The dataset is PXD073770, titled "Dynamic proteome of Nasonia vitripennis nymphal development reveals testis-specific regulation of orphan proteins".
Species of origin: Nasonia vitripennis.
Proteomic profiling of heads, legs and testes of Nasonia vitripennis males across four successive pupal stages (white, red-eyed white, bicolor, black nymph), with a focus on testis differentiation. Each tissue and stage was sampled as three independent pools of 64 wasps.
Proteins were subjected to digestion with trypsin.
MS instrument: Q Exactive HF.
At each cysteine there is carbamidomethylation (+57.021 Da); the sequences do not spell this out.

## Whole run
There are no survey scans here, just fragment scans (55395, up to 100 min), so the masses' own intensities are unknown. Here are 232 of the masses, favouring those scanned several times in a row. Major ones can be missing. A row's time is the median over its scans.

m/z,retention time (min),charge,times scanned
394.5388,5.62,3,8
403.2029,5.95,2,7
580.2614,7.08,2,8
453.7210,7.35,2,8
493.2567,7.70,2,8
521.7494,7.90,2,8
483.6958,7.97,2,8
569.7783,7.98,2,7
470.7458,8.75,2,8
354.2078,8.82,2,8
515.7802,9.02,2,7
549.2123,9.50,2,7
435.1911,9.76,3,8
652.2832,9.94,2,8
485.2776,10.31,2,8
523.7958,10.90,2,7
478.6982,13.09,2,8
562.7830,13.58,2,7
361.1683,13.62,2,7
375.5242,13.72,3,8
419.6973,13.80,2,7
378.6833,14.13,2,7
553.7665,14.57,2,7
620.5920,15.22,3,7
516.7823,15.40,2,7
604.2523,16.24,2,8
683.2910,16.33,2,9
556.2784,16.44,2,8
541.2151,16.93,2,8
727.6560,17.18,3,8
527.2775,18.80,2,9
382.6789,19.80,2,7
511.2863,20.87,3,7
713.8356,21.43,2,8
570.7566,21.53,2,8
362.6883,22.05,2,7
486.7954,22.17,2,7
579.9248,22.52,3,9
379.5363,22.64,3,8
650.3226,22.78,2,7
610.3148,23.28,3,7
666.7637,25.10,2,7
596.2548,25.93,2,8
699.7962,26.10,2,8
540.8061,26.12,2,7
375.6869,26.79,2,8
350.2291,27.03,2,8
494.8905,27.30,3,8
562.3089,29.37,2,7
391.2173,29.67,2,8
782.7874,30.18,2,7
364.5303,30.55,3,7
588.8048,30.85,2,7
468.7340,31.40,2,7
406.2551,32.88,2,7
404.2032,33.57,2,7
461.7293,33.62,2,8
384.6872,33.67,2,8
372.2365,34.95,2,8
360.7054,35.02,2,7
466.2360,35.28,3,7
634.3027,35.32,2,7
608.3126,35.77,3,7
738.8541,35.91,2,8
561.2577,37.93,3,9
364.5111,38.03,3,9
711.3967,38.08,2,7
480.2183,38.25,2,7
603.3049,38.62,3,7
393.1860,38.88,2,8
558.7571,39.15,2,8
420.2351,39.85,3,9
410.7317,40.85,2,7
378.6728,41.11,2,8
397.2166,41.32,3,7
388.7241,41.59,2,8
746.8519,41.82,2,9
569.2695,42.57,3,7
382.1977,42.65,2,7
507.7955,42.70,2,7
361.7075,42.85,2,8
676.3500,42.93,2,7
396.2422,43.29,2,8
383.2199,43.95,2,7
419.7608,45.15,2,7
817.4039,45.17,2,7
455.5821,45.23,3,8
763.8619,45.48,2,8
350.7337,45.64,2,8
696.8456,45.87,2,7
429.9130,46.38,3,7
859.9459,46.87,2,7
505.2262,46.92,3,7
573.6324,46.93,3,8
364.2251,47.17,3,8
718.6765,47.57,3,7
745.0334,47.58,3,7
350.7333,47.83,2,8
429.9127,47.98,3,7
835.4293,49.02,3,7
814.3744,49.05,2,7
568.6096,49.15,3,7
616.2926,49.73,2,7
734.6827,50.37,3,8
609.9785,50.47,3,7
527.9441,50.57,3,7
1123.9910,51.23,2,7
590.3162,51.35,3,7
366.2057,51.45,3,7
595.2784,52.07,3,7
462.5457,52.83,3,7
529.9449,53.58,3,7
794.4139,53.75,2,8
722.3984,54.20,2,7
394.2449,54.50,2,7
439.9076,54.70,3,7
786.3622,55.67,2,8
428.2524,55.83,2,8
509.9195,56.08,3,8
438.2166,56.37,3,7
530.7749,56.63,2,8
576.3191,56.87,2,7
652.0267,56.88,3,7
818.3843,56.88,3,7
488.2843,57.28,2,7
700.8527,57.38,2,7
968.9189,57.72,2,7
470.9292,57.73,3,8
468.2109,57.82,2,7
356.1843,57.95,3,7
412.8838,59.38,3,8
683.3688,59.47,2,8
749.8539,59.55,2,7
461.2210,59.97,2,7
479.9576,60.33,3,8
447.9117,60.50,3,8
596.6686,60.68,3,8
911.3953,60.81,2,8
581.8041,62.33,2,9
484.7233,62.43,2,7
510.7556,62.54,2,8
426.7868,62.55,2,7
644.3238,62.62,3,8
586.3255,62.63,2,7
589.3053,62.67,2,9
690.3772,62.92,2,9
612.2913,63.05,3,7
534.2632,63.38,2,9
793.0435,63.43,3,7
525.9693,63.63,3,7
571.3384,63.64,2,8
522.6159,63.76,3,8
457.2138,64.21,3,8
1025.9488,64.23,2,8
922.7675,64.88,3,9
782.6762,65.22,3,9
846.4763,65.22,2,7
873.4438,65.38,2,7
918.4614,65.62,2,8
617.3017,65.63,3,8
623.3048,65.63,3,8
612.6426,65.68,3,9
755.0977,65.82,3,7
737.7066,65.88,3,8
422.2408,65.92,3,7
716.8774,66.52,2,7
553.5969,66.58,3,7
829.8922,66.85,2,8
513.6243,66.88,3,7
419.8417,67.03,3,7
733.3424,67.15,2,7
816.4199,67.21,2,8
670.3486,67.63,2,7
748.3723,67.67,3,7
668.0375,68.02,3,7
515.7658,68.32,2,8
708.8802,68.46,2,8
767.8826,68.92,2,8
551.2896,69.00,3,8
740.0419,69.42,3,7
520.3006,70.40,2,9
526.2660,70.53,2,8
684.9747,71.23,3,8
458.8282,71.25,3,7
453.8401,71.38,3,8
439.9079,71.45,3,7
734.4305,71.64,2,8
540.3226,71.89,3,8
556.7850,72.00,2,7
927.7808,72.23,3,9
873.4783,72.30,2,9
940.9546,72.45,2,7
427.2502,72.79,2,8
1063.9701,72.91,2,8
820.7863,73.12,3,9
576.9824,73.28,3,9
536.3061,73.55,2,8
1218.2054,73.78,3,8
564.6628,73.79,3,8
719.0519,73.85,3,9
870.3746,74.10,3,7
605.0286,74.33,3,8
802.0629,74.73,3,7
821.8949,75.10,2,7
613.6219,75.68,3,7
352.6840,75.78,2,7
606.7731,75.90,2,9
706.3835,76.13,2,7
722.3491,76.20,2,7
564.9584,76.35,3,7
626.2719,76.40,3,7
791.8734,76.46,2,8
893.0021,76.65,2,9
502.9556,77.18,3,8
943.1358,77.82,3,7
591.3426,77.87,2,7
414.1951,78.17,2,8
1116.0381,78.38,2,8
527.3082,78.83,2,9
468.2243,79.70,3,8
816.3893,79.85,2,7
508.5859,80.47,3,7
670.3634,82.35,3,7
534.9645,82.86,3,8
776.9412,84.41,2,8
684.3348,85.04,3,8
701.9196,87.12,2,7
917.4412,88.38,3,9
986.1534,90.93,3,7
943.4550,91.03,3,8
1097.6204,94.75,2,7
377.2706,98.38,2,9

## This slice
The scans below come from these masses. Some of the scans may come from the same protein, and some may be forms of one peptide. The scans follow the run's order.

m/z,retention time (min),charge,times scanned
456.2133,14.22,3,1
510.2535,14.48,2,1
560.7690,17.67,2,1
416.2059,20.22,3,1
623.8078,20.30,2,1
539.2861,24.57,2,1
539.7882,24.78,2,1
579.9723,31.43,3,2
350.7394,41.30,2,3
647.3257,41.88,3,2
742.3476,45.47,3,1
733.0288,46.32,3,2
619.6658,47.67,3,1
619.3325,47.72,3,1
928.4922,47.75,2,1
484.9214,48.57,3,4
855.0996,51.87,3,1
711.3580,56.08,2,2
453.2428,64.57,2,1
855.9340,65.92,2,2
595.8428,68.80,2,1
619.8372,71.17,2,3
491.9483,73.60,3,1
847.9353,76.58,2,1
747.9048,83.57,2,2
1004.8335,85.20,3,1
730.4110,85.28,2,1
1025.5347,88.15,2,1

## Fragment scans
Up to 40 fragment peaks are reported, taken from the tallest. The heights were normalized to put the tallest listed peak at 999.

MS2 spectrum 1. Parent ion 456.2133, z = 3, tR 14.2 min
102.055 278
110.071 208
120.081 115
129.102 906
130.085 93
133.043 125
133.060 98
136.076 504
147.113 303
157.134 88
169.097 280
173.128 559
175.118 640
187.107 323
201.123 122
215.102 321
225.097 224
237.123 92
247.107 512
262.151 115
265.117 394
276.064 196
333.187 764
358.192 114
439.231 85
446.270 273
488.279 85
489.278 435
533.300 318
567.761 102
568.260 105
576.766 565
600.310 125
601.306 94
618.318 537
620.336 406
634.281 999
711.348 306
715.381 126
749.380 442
Candidate: VDCDKESSIASR - very strong
Source protein: Thioredoxin domain-containing protein (A0A7M7QUW7)
Explained peaks: 102.055 = E immonium, 133.043 = C(cam) immonium, 173.128 = internal SI-CO, 175.118 = y1+, 187.107 = a2+, 201.123 = internal SI, 215.102 = b2+, 262.151 = y2+, 276.064 = internal DC, 333.187 = y3+, 446.270 = y4+, 533.300 = y5+, 567.761 = y10-H2O++, 568.260 = y10-NH3++, 576.766 = y10++, 620.336 = y6+, 634.281 = y11++, 749.380 = y7+

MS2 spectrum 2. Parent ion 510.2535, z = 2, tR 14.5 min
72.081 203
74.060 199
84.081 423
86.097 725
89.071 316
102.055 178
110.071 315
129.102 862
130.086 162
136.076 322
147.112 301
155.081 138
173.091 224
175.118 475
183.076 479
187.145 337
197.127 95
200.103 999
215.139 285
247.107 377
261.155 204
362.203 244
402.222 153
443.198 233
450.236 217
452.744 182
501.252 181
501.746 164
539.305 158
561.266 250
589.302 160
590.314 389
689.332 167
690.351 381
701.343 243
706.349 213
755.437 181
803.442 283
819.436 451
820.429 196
Candidate: EATQDLTNK - very strong
Source protein: Dolichol-phosphate mannosyltransferase subunit 3 (100116167, A0A7M7GAS2)
Explained peaks: 74.060 = T immonium, 84.081 = K-NH3 immonium, 86.097 = L/I immonium, 102.055 = a1+, 129.102 = y1-H2O+, 130.086 = y1-NH3+, 147.112 = y1+, 173.091 = a2+, 183.076 = b2-H2O+, 261.155 = y2+, 362.203 = y3+, 501.252 = prec-H2O++, 590.314 = y5+, 701.343 = y6-NH3+

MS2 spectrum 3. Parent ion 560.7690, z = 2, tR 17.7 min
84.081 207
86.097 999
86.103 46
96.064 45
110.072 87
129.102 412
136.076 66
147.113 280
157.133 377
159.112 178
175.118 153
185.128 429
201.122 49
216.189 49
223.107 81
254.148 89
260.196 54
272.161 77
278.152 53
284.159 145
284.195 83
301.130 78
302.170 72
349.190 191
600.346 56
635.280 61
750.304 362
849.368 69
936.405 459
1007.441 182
Candidate: IASVDCEAQK - very strong
Source protein: DnaJ homolog subfamily C member 10 (A0A7M7G7L2)
Explained peaks: 84.081 = K-NH3 immonium, 86.097 = L/I immonium, 129.102 = y1-H2O+, 147.113 = y1+, 157.133 = a2+, 185.128 = b2+, 254.148 = b3-H2O+, 272.161 = b3+, 635.280 = y5+, 750.304 = y6+, 849.368 = y7+, 936.405 = y8+, 1007.441 = y9+

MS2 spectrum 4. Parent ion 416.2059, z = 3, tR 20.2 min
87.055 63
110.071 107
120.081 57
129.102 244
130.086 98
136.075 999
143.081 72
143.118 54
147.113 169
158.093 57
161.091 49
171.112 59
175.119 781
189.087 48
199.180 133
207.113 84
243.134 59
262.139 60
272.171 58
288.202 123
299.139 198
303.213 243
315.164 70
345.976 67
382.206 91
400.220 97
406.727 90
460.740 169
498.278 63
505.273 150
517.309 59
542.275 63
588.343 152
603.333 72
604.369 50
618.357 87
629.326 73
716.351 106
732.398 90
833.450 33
Candidate: YYSTNLSDKR - very strong
Source protein: CHK kinase-like domain-containing protein (A0A7M6UDC8)
Explained peaks: 87.055 = N immonium, 136.075 = Y immonium, 158.093 = y1-NH3+, 161.091 = internal ST-CO, 175.119 = y1+, 189.087 = internal ST, 299.139 = a2+, 303.213 = y2+, 315.164 = internal NLS, 460.740 = y8++, 505.273 = y4+, 542.275 = y9++, 618.357 = y5+, 732.398 = y6+, 833.450 = y7+

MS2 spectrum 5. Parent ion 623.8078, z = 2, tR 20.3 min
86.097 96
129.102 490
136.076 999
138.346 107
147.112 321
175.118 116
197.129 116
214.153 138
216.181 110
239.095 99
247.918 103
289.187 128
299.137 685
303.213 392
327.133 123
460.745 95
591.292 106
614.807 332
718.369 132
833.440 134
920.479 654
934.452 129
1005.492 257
Same neutral mass as scan 4, at another charge and at about the same time. Shared peaks include that scan's y1+, y2+, y7+ and y8++.
Candidate: YYSTNLSDKR - strong
Source protein: CHK kinase-like domain-containing protein (A0A7M6UDC8)
Explained peaks: 86.097 = L/I immonium, 136.076 = Y immonium, 175.118 = y1+, 299.137 = a2+, 303.213 = y2+, 327.133 = b2+, 460.745 = y8++, 833.440 = y7+, 920.479 = y8+

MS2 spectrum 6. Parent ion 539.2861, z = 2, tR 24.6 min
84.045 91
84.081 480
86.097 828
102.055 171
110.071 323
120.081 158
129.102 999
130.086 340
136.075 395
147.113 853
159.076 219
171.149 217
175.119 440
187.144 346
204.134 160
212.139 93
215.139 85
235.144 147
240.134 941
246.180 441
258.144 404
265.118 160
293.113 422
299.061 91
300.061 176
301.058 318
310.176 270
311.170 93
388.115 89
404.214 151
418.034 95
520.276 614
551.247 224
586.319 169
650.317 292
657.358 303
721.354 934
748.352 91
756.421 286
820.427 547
Candidate: GTVVAVM[+15.9949]AEGK - very strong
Source protein: PUA domain-containing protein (100117852, A0A7M7G8K6)
Explained peaks: 84.045 = E-H2O immonium, 84.081 = K-NH3 immonium, 102.055 = E immonium, 129.102 = y1-H2O+, 130.086 = y1-NH3+, 147.113 = y1+, 159.076 = b2+, 204.134 = y2+, 240.134 = b3-H2O+, 258.144 = b3+, 404.214 = y4+, 551.247 = y5+, 586.319 = y6-CH4SO+, 650.317 = y6+, 657.358 = y7-CH4SO+, 721.354 = y7+, 756.421 = y8-CH4SO+, 820.427 = y8+

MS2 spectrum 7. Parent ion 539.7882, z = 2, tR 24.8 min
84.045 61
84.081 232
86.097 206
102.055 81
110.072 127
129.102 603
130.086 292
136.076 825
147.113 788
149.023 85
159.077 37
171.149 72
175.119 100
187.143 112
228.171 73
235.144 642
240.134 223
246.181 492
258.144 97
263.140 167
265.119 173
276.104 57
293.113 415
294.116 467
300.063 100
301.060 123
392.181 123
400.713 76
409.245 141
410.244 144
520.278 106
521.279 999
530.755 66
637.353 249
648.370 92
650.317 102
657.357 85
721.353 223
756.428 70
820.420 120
Candidate: GTVVAVM[+15.9949]AEGK picked at isotope +1 - very strong
Source protein: PUA domain-containing protein (100117852, A0A7M7G8K6)
Explained peaks: 84.045 = E-H2O immonium, 84.081 = K-NH3 immonium, 102.055 = E immonium, 129.102 = y1-H2O+, 130.086 = y1-NH3+, 147.113 = y1+, 159.077 = b2+, 240.134 = b3-H2O+, 258.144 = b3+, 410.244 = b5-H2O+, 650.317 = y6+, 657.357 = y7-CH4SO+, 721.353 = y7+, 756.428 = y8-CH4SO+, 820.420 = y8+

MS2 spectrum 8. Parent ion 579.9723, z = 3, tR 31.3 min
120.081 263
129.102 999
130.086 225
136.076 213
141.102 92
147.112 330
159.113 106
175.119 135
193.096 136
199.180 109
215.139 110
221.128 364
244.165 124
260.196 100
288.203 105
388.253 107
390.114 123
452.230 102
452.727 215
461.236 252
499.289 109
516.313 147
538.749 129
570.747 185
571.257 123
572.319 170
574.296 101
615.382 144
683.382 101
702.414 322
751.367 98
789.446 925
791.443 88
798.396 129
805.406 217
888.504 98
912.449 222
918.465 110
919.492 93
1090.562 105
Candidate: KFDEKDSVSSVQQLK - very strong
Source protein: PUA domain-containing protein (100117852, A0A7M7G8K6)
Explained peaks: 120.081 = F immonium, 129.102 = y1-H2O+, 130.086 = y1-NH3+, 147.112 = y1+, 260.196 = y2+, 388.253 = y3+, 499.289 = y4-NH3+, 516.313 = y4+, 574.296 = prec-NH3+++, 615.382 = y5+, 702.414 = y6+, 789.446 = y7+, 805.406 = y14++, 888.504 = y8+, 1090.562 = y10+

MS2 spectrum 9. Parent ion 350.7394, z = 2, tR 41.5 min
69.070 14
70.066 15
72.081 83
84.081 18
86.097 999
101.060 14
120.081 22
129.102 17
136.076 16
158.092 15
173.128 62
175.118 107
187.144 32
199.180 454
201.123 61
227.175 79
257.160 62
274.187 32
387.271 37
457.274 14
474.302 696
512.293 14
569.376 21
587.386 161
Candidate: LLKAGAK - very weak; else LIKAGAK - very weak
Leucine and isoleucine cannot be told apart here.
Source protein: Uncharacterized protein (A0A7M7R1R5), if the peptide is right
Explained peaks (first sequence): 84.081 = K-NH3 immonium, 86.097 = L/I immonium, 129.102 = y1-H2O+, 199.180 = a2+, 201.123 = y2-NH3+, 227.175 = b2+, 257.160 = y3-H2O+, 457.274 = y5-NH3+, 474.302 = y5+, 587.386 = y6+

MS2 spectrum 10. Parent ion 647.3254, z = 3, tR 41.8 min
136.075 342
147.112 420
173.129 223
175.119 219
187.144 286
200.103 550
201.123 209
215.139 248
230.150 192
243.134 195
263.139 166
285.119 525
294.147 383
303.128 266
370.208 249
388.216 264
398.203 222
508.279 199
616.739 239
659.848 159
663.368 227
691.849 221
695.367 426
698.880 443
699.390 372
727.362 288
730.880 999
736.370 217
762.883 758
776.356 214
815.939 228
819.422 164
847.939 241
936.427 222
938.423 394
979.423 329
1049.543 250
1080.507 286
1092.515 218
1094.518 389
Candidate: no peptide assigned

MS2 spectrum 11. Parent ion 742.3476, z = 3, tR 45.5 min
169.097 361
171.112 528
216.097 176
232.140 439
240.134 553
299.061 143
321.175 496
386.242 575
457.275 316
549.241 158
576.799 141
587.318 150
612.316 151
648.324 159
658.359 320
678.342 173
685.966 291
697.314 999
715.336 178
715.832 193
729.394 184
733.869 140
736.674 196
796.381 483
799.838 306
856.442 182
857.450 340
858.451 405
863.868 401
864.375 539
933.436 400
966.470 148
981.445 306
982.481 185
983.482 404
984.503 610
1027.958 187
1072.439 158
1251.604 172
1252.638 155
Candidate: VATNLKDDCQFHVGFGDSSK - strong
Source protein: Thioredoxin domain-containing protein (A0A7M7QUW7)
Explained peaks: 171.112 = b2+, 321.175 = y3+, 457.275 = internal TNLK, 697.314 = y7+, 715.336 = b12++, 715.832 = b12++ 13C, 736.674 = prec-NH3+++, 796.381 = y8+, 799.838 = y14++, 857.450 = b8+, 863.868 = y15++, 864.375 = y15++ 13C, 933.436 = y9+, 1027.958 = y18++

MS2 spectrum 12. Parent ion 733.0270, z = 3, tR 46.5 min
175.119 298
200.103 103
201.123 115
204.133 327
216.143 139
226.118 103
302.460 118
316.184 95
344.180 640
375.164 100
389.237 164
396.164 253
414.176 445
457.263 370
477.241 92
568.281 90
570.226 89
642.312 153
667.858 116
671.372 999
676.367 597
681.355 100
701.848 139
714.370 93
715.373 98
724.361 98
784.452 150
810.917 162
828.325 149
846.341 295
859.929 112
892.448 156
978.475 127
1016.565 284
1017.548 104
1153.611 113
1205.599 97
Candidate: EFHYGPDPNNNKIPQLEGK - strong
Source protein: Thioredoxin domain-containing protein (A0A7M7QUW7)
Explained peaks: 204.133 = y2+, 226.118 = internal PQ, 396.164 = b3-H2O+, 414.176 = b3+, 568.281 = internal PNNNK, 667.858 = y12-NH3++, 671.372 = y6+, 676.367 = y12++, 784.452 = y7+, 810.917 = y15++, 828.325 = b7-H2O+, 846.341 = b7+, 892.448 = y16++

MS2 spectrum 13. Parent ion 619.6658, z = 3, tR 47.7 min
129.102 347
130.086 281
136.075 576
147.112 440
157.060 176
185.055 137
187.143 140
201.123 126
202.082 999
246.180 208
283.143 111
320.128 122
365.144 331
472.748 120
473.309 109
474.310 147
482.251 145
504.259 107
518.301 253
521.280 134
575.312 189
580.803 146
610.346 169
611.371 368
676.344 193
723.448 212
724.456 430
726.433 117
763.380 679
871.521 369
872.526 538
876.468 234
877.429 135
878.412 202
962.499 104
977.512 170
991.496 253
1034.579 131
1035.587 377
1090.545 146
Candidate: QHALAVGTTTLSTEDIAK picked at isotope +1 - strong
Source protein: PUA domain-containing protein (100117852, A0A7M7G8K6)
Explained peaks: 129.102 = y1-H2O+, 130.086 = y1-NH3+, 147.112 = y1+, 201.123 = y2-NH3+, 482.251 = b10-NH3++, 504.259 = b5-NH3+, 521.280 = b5+, 676.344 = y6+, 763.380 = y7+, 876.468 = y8+, 962.499 = b10-H2O+, 977.512 = y9+

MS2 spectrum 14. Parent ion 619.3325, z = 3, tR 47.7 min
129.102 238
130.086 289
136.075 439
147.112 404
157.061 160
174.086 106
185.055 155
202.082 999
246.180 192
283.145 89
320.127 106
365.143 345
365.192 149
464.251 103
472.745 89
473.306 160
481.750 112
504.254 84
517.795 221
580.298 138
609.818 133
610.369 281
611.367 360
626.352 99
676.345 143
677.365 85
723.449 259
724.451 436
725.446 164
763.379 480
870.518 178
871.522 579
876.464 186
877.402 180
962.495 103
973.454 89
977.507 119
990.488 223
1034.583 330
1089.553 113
Candidate: QHALAVGTTTLSTEDIAK - strong
Source protein: PUA domain-containing protein (100117852, A0A7M7G8K6)
Explained peaks: 129.102 = y1-H2O+, 130.086 = y1-NH3+, 147.112 = y1+, 320.127 = b3-NH3+, 481.750 = b10-H2O++, 504.254 = b5-NH3+, 609.818 = y12-H2O++, 676.345 = y6+, 677.365 = b7+, 763.379 = y7+, 876.464 = y8+, 962.495 = b10-H2O+, 977.507 = y9+
Likely interfering peptide: SNYFLHNIVK, charge 2, m/z 617.83; its peaks: 202.082 = b2+, 246.180 = y2+, 365.143 = b3+, 473.306 = y4+, 723.449 = y6+, 870.518 = y7+

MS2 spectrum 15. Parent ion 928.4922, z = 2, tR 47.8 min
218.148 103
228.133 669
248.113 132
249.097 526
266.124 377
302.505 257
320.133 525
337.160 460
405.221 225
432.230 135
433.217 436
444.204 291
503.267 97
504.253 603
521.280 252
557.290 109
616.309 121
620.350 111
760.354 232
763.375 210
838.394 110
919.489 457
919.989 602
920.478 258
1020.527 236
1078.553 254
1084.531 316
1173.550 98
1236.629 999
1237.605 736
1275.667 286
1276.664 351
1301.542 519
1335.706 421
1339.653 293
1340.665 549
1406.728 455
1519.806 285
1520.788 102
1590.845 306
Candidate: QHALAVGTTTLSTEDIAK - strong
Source protein: PUA domain-containing protein (100117852, A0A7M7G8K6)
Explained peaks: 218.148 = y2+, 228.133 = internal AVG, 248.113 = b2-H2O+, 249.097 = b2-NH3+, 266.124 = b2+, 320.133 = b3-NH3+, 337.160 = b3+, 432.230 = b4-H2O+, 433.217 = b4-NH3+, 503.267 = b5-H2O+, 504.253 = b5-NH3+, 521.280 = b5+, 557.290 = y5-H2O+, 620.350 = b6+, 763.375 = y7+, 919.489 = prec-H2O++, 919.989 = prec-H2O++ 13C, 1078.553 = y10+, 1236.629 = y12+, 1335.706 = y13+, 1406.728 = y14+, 1519.806 = y15+, 1590.845 = y16+

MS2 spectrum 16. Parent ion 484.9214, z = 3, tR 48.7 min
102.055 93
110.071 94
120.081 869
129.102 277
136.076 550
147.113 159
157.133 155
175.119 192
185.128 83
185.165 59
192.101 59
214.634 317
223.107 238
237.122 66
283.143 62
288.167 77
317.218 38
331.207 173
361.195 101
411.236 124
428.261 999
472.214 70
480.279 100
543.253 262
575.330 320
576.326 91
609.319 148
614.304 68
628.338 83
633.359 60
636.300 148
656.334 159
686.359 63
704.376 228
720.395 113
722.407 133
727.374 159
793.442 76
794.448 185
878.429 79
Candidate: unassigned
Part of the spectrum fits: ERGEALAIEYGIK, charge 3, m/z 483.60; its peaks: 147.113 = y1+, 317.218 = y3+, 472.214 = b4+, 480.279 = y4+, 543.253 = b5+, 656.334 = b6+, 722.407 = y6+, 727.374 = b7+, 793.442 = y7+

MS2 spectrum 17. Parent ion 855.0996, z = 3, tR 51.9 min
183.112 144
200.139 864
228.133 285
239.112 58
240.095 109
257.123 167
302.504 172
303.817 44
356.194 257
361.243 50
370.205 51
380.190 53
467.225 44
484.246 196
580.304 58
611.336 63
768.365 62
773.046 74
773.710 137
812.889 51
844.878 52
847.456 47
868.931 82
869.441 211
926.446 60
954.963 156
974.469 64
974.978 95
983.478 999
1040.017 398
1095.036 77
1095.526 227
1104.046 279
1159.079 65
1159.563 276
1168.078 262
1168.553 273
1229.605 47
Candidate: unassigned

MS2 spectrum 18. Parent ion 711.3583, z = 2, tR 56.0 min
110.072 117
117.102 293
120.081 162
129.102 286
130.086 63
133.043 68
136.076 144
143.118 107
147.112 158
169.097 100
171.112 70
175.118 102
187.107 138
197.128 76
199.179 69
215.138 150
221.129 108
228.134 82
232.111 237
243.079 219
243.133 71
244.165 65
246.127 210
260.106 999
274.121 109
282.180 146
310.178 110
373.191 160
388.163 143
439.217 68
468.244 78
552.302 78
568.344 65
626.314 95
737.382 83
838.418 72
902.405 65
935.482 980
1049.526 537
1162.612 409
Candidate: SVWNLLFEGNDK - moderate
Source protein: DnaJ homolog subfamily C member 10 (A0A7M7G7L2), if the peptide is right
Explained peaks: 120.081 = F immonium, 129.102 = y1-H2O+, 130.086 = y1-NH3+, 147.112 = y1+, 169.097 = b2-H2O+, 187.107 = b2+, 468.244 = y8++, 935.482 = y8+, 1049.526 = y9+

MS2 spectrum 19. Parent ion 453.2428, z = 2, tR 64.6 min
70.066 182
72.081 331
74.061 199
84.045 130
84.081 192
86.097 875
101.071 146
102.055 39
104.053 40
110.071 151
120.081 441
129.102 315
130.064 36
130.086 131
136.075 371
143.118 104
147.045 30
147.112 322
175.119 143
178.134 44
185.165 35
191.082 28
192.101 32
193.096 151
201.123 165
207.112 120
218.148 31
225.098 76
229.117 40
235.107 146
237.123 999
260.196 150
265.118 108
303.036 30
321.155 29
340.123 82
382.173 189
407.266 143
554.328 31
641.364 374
Candidate: TYSFFLK - very strong
Source protein: CHK kinase-like domain-containing protein (A0A7M6UDC8)
Explained peaks: 74.061 = a1+, 84.081 = K-NH3 immonium, 86.097 = L/I immonium, 120.081 = F immonium, 129.102 = y1-H2O+, 130.086 = y1-NH3+, 136.075 = Y immonium, 147.112 = y1+, 207.112 = internal SF-CO, 235.107 = internal SF, 237.123 = a2+, 260.196 = y2+, 265.118 = b2+, 382.173 = internal SFF, 407.266 = y3+, 554.328 = y4+, 641.364 = y5+

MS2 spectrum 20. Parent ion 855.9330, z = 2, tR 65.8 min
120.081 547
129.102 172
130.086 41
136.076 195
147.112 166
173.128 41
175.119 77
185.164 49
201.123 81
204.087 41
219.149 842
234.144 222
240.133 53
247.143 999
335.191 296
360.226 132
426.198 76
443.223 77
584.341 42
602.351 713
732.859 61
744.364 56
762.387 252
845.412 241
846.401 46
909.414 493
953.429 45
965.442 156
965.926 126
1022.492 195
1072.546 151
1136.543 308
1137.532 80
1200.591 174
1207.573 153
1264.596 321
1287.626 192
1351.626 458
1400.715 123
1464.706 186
Candidate: FVLSGANIM[+15.9949]CPGLTSK - very strong
Source protein: PUA domain-containing protein (100117852, A0A7M7G8K6)
Explained peaks: 120.081 = F immonium, 129.102 = y1-H2O+, 130.086 = y1-NH3+, 147.112 = y1+, 173.128 = internal LS-CO, 201.123 = internal LS, 219.149 = a2+, 234.144 = y2+, 247.143 = b2+, 335.191 = y3+, 360.226 = b3+, 584.341 = y6-H2O+, 602.351 = y6+, 732.859 = y14++, 744.364 = y7-H2O+, 762.387 = y7+, 845.412 = y8-CH4SO+, 909.414 = y8+, 1022.492 = y9+, 1072.546 = y10-CH4SO+, 1136.543 = y10+, 1207.573 = y11+, 1264.596 = y12+, 1287.626 = y13-CH4SO+, 1351.626 = y13+, 1400.715 = y14-CH4SO+, 1464.706 = y14+

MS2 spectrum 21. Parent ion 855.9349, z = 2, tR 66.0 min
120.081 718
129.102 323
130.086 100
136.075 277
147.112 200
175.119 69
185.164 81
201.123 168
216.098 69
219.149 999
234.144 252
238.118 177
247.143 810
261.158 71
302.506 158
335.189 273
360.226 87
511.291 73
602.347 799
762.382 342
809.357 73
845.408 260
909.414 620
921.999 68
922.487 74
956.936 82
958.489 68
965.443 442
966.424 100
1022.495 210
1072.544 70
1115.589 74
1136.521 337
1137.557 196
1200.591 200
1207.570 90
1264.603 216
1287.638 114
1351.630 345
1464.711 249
The same precursor as scan 20 and at about the same time. The peaks in common include that scan's y6+, y7+, y8+, y9+, y11+, y12+, y13+ and y14+.
Candidate: FVLSGANIM[+15.9949]CPGLTSK - very strong
Source protein: PUA domain-containing protein (100117852, A0A7M7G8K6)
Explained peaks: 120.081 = F immonium, 129.102 = y1-H2O+, 130.086 = y1-NH3+, 147.112 = y1+, 201.123 = internal LS, 216.098 = internal SGA, 219.149 = a2+, 234.144 = y2+, 247.143 = b2+, 335.189 = y3+, 360.226 = b3+, 602.347 = y6+, 762.382 = y7+, 909.414 = y8+, 1022.495 = y9+, 1072.544 = y10-CH4SO+, 1200.591 = y12-CH4SO+, 1207.570 = y11+, 1264.603 = y12+, 1287.638 = y13-CH4SO+, 1351.630 = y13+, 1464.711 = y14+

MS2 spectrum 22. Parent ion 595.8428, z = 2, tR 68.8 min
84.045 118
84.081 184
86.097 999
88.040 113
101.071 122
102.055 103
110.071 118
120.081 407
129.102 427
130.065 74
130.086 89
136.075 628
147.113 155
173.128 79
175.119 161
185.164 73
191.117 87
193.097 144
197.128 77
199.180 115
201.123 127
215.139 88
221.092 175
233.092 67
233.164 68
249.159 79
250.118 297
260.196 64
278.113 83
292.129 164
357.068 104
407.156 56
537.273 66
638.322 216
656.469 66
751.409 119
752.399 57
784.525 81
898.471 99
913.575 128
Candidate: NYEQALLVLK - very strong
Source protein: Gamma-soluble NSF attachment protein (100119319, A0A7M7G7Q1)
Explained peaks: 84.045 = E-H2O immonium, 84.081 = K-NH3 immonium, 86.097 = L/I immonium, 101.071 = Q immonium, 102.055 = E immonium, 129.102 = y1-H2O+, 130.086 = y1-NH3+, 136.075 = Y immonium, 147.113 = y1+, 250.118 = a2+, 260.196 = y2+, 278.113 = b2+, 407.156 = b3+, 656.469 = y6+, 784.525 = y7+, 913.575 = y8+
Likely interfering peptide: GYAFITFTNR, charge 2, m/z 595.30; its peaks: 175.119 = y1+, 221.092 = b2+, 292.129 = b3+, 537.273 = y4+, 638.322 = y5+, 751.409 = y6+, 898.471 = y7+

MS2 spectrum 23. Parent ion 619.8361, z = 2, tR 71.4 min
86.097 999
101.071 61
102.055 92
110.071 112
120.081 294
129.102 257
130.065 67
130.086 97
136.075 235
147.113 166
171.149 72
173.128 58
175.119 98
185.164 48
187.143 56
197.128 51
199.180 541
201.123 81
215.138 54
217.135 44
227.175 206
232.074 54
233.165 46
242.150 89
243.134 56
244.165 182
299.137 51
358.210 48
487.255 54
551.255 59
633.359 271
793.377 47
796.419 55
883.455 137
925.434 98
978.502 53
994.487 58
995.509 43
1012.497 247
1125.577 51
Candidate: LLESYPFLEK - very strong
Source protein: PUA domain-containing protein (100117852, A0A7M7G8K6)
Explained peaks: 86.097 = L/I immonium, 102.055 = E immonium, 120.081 = F immonium, 129.102 = y1-H2O+, 130.086 = y1-NH3+, 136.075 = Y immonium, 147.113 = y1+, 199.180 = a2+, 215.138 = internal LE-CO, 227.175 = b2+, 243.134 = internal LE, 358.210 = internal PFL, 487.255 = internal PFLE, 633.359 = y5+, 796.419 = y6+, 883.455 = y7+, 994.487 = y8-H2O+, 1012.497 = y8+, 1125.577 = y9+

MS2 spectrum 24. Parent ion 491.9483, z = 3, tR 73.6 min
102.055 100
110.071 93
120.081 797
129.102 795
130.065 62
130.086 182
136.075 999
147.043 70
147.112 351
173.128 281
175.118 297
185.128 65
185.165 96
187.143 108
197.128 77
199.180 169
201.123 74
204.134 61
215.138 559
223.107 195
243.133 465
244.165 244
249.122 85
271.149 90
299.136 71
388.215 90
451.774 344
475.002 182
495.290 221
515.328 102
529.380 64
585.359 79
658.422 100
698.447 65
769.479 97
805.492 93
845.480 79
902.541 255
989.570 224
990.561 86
Candidate: IELESPFEIIKR - very strong
Source protein: Exocyst complex component 3 (100118777, A0A7M7G3I5)
Explained peaks: 102.055 = E immonium, 120.081 = F immonium, 175.118 = y1+, 215.138 = a2+, 243.133 = b2+, 451.774 = y7++, 495.290 = y8++, 529.380 = y4+, 658.422 = y5+, 805.492 = y6+, 902.541 = y7+, 989.570 = y8+

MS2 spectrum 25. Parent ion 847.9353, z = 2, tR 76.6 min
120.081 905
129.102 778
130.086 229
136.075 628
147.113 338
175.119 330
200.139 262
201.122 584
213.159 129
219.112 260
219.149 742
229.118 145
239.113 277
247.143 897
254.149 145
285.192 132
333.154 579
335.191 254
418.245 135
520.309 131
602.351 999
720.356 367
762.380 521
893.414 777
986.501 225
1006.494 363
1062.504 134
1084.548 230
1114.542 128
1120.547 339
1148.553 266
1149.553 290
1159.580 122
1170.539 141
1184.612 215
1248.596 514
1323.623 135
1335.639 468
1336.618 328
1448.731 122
Relative to scan 20, the neutral mass is about 16.00 Da lighter. Shared peaks include scan 20's b2+, y1+, y3+, y6+ and y7+. Shifted by that mass: scan 20's y8+ to 893.414, y9+ to 1006.494, y10+ to 1120.547, y12+ to 1248.596, y13+ to 1335.639.
Candidate: FVLSGANIMCPGLTSK - very strong
Source protein: PUA domain-containing protein (100117852, A0A7M7G8K6)
Explained peaks: 120.081 = F immonium, 129.102 = y1-H2O+, 130.086 = y1-NH3+, 147.113 = y1+, 201.122 = internal LS, 213.159 = internal VL, 219.149 = a2+, 247.143 = b2+, 335.191 = y3+, 602.351 = y6+, 762.380 = y7+, 893.414 = y8+, 1006.494 = y9+, 1120.547 = y10+, 1248.596 = y12+, 1335.639 = y13+, 1448.731 = y14+

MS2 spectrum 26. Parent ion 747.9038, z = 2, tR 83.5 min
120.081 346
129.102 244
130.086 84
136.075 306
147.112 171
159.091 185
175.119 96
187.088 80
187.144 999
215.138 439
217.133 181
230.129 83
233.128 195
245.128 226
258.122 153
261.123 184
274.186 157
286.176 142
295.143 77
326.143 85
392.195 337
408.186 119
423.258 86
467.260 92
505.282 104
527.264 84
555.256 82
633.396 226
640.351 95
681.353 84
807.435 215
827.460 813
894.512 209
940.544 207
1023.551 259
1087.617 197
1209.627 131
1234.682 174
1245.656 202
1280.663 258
Candidate: YPFFLPLQQVDK - strong
Source protein: PUA domain-containing protein (100117852, A0A7M7G8K6)
Explained peaks: 120.081 = F immonium, 129.102 = y1-H2O+, 130.086 = y1-NH3+, 136.075 = Y immonium, 147.112 = y1+, 233.128 = a2+, 261.123 = b2+, 392.195 = internal PFF, 408.186 = b3+, 467.260 = internal PLQQ, 505.282 = internal PFFL, 527.264 = a4+, 555.256 = b4+, 681.353 = internal PLQQVD, 827.460 = y7+, 940.544 = y8+, 1087.617 = y9+, 1234.682 = y10+
Likely interfering peptide: TIAWEFNPLYIK, charge 2, m/z 747.91; its peaks: 215.138 = b2+, 286.176 = b3+, 423.258 = y3+, 633.396 = y5+, 894.512 = y7+, 1023.551 = y8+, 1209.627 = y9+, 1280.663 = y10+

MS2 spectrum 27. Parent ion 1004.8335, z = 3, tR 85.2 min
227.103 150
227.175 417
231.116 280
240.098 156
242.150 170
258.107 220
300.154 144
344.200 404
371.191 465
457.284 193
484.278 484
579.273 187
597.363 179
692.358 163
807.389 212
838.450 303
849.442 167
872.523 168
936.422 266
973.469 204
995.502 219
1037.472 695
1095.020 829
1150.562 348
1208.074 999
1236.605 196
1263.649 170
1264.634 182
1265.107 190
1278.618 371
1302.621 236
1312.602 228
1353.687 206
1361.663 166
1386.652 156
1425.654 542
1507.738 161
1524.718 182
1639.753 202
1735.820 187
Candidate: ILEQLPEPQDINDDQFEDILDDLKR picked at isotope +1 - strong
Source protein: DnaJ homolog subfamily C member 10 (A0A7M7G7L2)
Explained peaks: 227.175 = b2+, 371.191 = internal LEQ, 484.278 = b4+, 597.363 = b5+, 872.523 = y7+, 973.469 = y16-H2O++, 1095.020 = y18++, 1208.074 = y20++, 1735.820 = y14+

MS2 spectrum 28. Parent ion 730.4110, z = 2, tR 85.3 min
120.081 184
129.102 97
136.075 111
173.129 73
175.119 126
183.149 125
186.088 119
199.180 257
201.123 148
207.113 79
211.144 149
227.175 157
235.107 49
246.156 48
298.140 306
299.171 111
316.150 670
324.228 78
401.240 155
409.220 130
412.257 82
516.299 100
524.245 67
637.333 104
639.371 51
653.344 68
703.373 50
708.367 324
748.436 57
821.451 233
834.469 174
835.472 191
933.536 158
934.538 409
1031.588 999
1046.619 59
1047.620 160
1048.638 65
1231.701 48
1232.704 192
Candidate: LSDLPLIAIDSFR - very strong
Source protein: Thioredoxin domain-containing protein (A0A7M7QUW7)
Explained peaks: 120.081 = F immonium, 173.129 = a2+, 175.119 = y1+, 183.149 = internal LP-CO, 201.123 = b2+, 207.113 = internal SF-CO, 211.144 = internal LP, 235.107 = internal SF, 298.140 = b3-H2O+, 316.150 = b3+, 324.228 = internal LPL, 409.220 = y3+, 516.299 = y9++, 524.245 = y4+, 637.333 = y5+, 639.371 = b6+, 708.367 = y6+, 821.451 = y7+, 934.538 = y8+, 1031.588 = y9+
Likely interfering peptide: LIGQIVSSITASLR, charge 2, m/z 729.44; its peaks: 227.175 = b2+, 412.257 = b4+, 834.469 = y8+, 933.536 = y9+, 1046.619 = y10+, 1231.701 = y12+

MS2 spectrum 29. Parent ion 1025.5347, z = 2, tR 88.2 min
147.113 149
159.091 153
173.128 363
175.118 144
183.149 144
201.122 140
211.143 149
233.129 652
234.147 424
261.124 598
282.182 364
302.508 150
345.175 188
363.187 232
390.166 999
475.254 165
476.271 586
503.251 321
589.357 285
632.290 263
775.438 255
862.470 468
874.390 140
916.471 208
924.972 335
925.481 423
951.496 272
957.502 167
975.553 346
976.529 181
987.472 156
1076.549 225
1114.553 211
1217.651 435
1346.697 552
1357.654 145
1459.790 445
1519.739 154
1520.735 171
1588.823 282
Candidate: SIPYEIENQLSWILESK picked at isotope +1 - very strong
Source protein: CHK kinase-like domain-containing protein (A0A7M6UDC8)
Explained peaks: 147.113 = y1+, 159.091 = W immonium, 173.128 = a2+, 183.149 = internal IP-CO, 201.122 = b2+, 211.143 = internal IP, 233.129 = internal PY-CO, 234.147 = y2+, 261.124 = internal PY, 345.175 = y3-H2O+, 363.187 = y3+, 390.166 = internal PYE, 476.271 = y4+, 503.251 = internal IPYE, 589.357 = y5+, 632.290 = internal PYEIE, 775.438 = y6+, 862.470 = y7+, 916.471 = y15-NH3++, 924.972 = y15++, 925.481 = y15++ 13C, 975.553 = y8+, 1217.651 = y10+, 1346.697 = y11+, 1459.790 = y12+, 1588.823 = y13+

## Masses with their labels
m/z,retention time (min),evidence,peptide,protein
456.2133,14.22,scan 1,VDCDKESSIASR,Thioredoxin domain-containing protein (A0A7M7QUW7)
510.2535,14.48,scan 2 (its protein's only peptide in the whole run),EATQDLTNK,Dolichol-phosphate mannosyltransferase subunit 3 (A0A7M7GAS2) (rests on one peptide)
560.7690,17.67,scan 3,IASVDCEAQK,DnaJ homolog subfamily C member 10 (A0A7M7G7L2)
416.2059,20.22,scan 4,YYSTNLSDKR,CHK kinase-like domain-containing protein (A0A7M6UDC8)
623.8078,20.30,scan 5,YYSTNLSDKR,CHK kinase-like domain-containing protein (A0A7M6UDC8)
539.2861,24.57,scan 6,GTVVAVM[+15.9949]AEGK,PUA domain-containing protein (A0A7M7G8K6)
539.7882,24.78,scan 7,GTVVAVM[+15.9949]AEGK picked at isotope +1,PUA domain-containing protein (A0A7M7G8K6)
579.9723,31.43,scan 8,KFDEKDSVSSVQQLK,PUA domain-containing protein (A0A7M7G8K6)
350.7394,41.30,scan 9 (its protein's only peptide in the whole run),LLKAGAK (only a guess),"Uncharacterized protein (A0A7M7R1R5), if the peptide is right (rests on one peptide)"
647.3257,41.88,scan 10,unlabelled,-
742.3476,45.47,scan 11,VATNLKDDCQFHVGFGDSSK,Thioredoxin domain-containing protein (A0A7M7QUW7)
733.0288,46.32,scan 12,EFHYGPDPNNNKIPQLEGK,Thioredoxin domain-containing protein (A0A7M7QUW7)
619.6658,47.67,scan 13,QHALAVGTTTLSTEDIAK picked at isotope +1,PUA domain-containing protein (A0A7M7G8K6)
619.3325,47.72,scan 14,QHALAVGTTTLSTEDIAK,PUA domain-containing protein (A0A7M7G8K6)
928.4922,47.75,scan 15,QHALAVGTTTLSTEDIAK,PUA domain-containing protein (A0A7M7G8K6)
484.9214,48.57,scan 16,unlabelled,-
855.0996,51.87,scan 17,unlabelled,-
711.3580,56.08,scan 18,SVWNLLFEGNDK (uncertain),"DnaJ homolog subfamily C member 10 (A0A7M7G7L2), if the peptide is right"
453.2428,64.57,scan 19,TYSFFLK,CHK kinase-like domain-containing protein (A0A7M6UDC8)
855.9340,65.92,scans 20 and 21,FVLSGANIM[+15.9949]CPGLTSK,PUA domain-containing protein (A0A7M7G8K6)
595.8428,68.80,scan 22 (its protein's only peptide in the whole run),NYEQALLVLK,Gamma-soluble NSF attachment protein (A0A7M7G7Q1) (rests on one peptide)
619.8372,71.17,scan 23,LLESYPFLEK,PUA domain-containing protein (A0A7M7G8K6)
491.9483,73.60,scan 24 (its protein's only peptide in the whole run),IELESPFEIIKR,Exocyst complex component 3 (A0A7M7G3I5) (rests on one peptide)
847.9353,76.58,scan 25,FVLSGANIMCPGLTSK,PUA domain-containing protein (A0A7M7G8K6)
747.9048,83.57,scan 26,YPFFLPLQQVDK,PUA domain-containing protein (A0A7M7G8K6)
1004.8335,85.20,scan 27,ILEQLPEPQDINDDQFEDILDDLKR picked at isotope +1,DnaJ homolog subfamily C member 10 (A0A7M7G7L2)
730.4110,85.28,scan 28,LSDLPLIAIDSFR,Thioredoxin domain-containing protein (A0A7M7QUW7)
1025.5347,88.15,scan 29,SIPYEIENQLSWILESK picked at isotope +1,CHK kinase-like domain-containing protein (A0A7M6UDC8)

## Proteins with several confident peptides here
- Scans 1, 11, 12 and 28: 4 peptides of Thioredoxin domain-containing protein (A0A7M7QUW7). These scans cover residues 93-104, 184-203, 321-333 and 365-383 of its 410 residues.
- Scans 3 and 27: 2 peptides of DnaJ homolog subfamily C member 10 (A0A7M7G7L2). These scans cover residues 327-351 and 605-614 of its 784 residues. Scan 18 may belong here too.
- Scans 4, 5, 19 and 29: 3 peptides of CHK kinase-like domain-containing protein (A0A7M6UDC8). These scans cover residues 32-41 and 64-87 of its 406 residues.
- Scans 6, 7, 8, 13, 14, 15, 20, 21, 23, 25 and 26: 6 peptides of PUA domain-containing protein (100117852, A0A7M7G8K6). These scans cover residues 4-18, 29-38, 89-100, 105-120 and 130-158 of its 182 residues.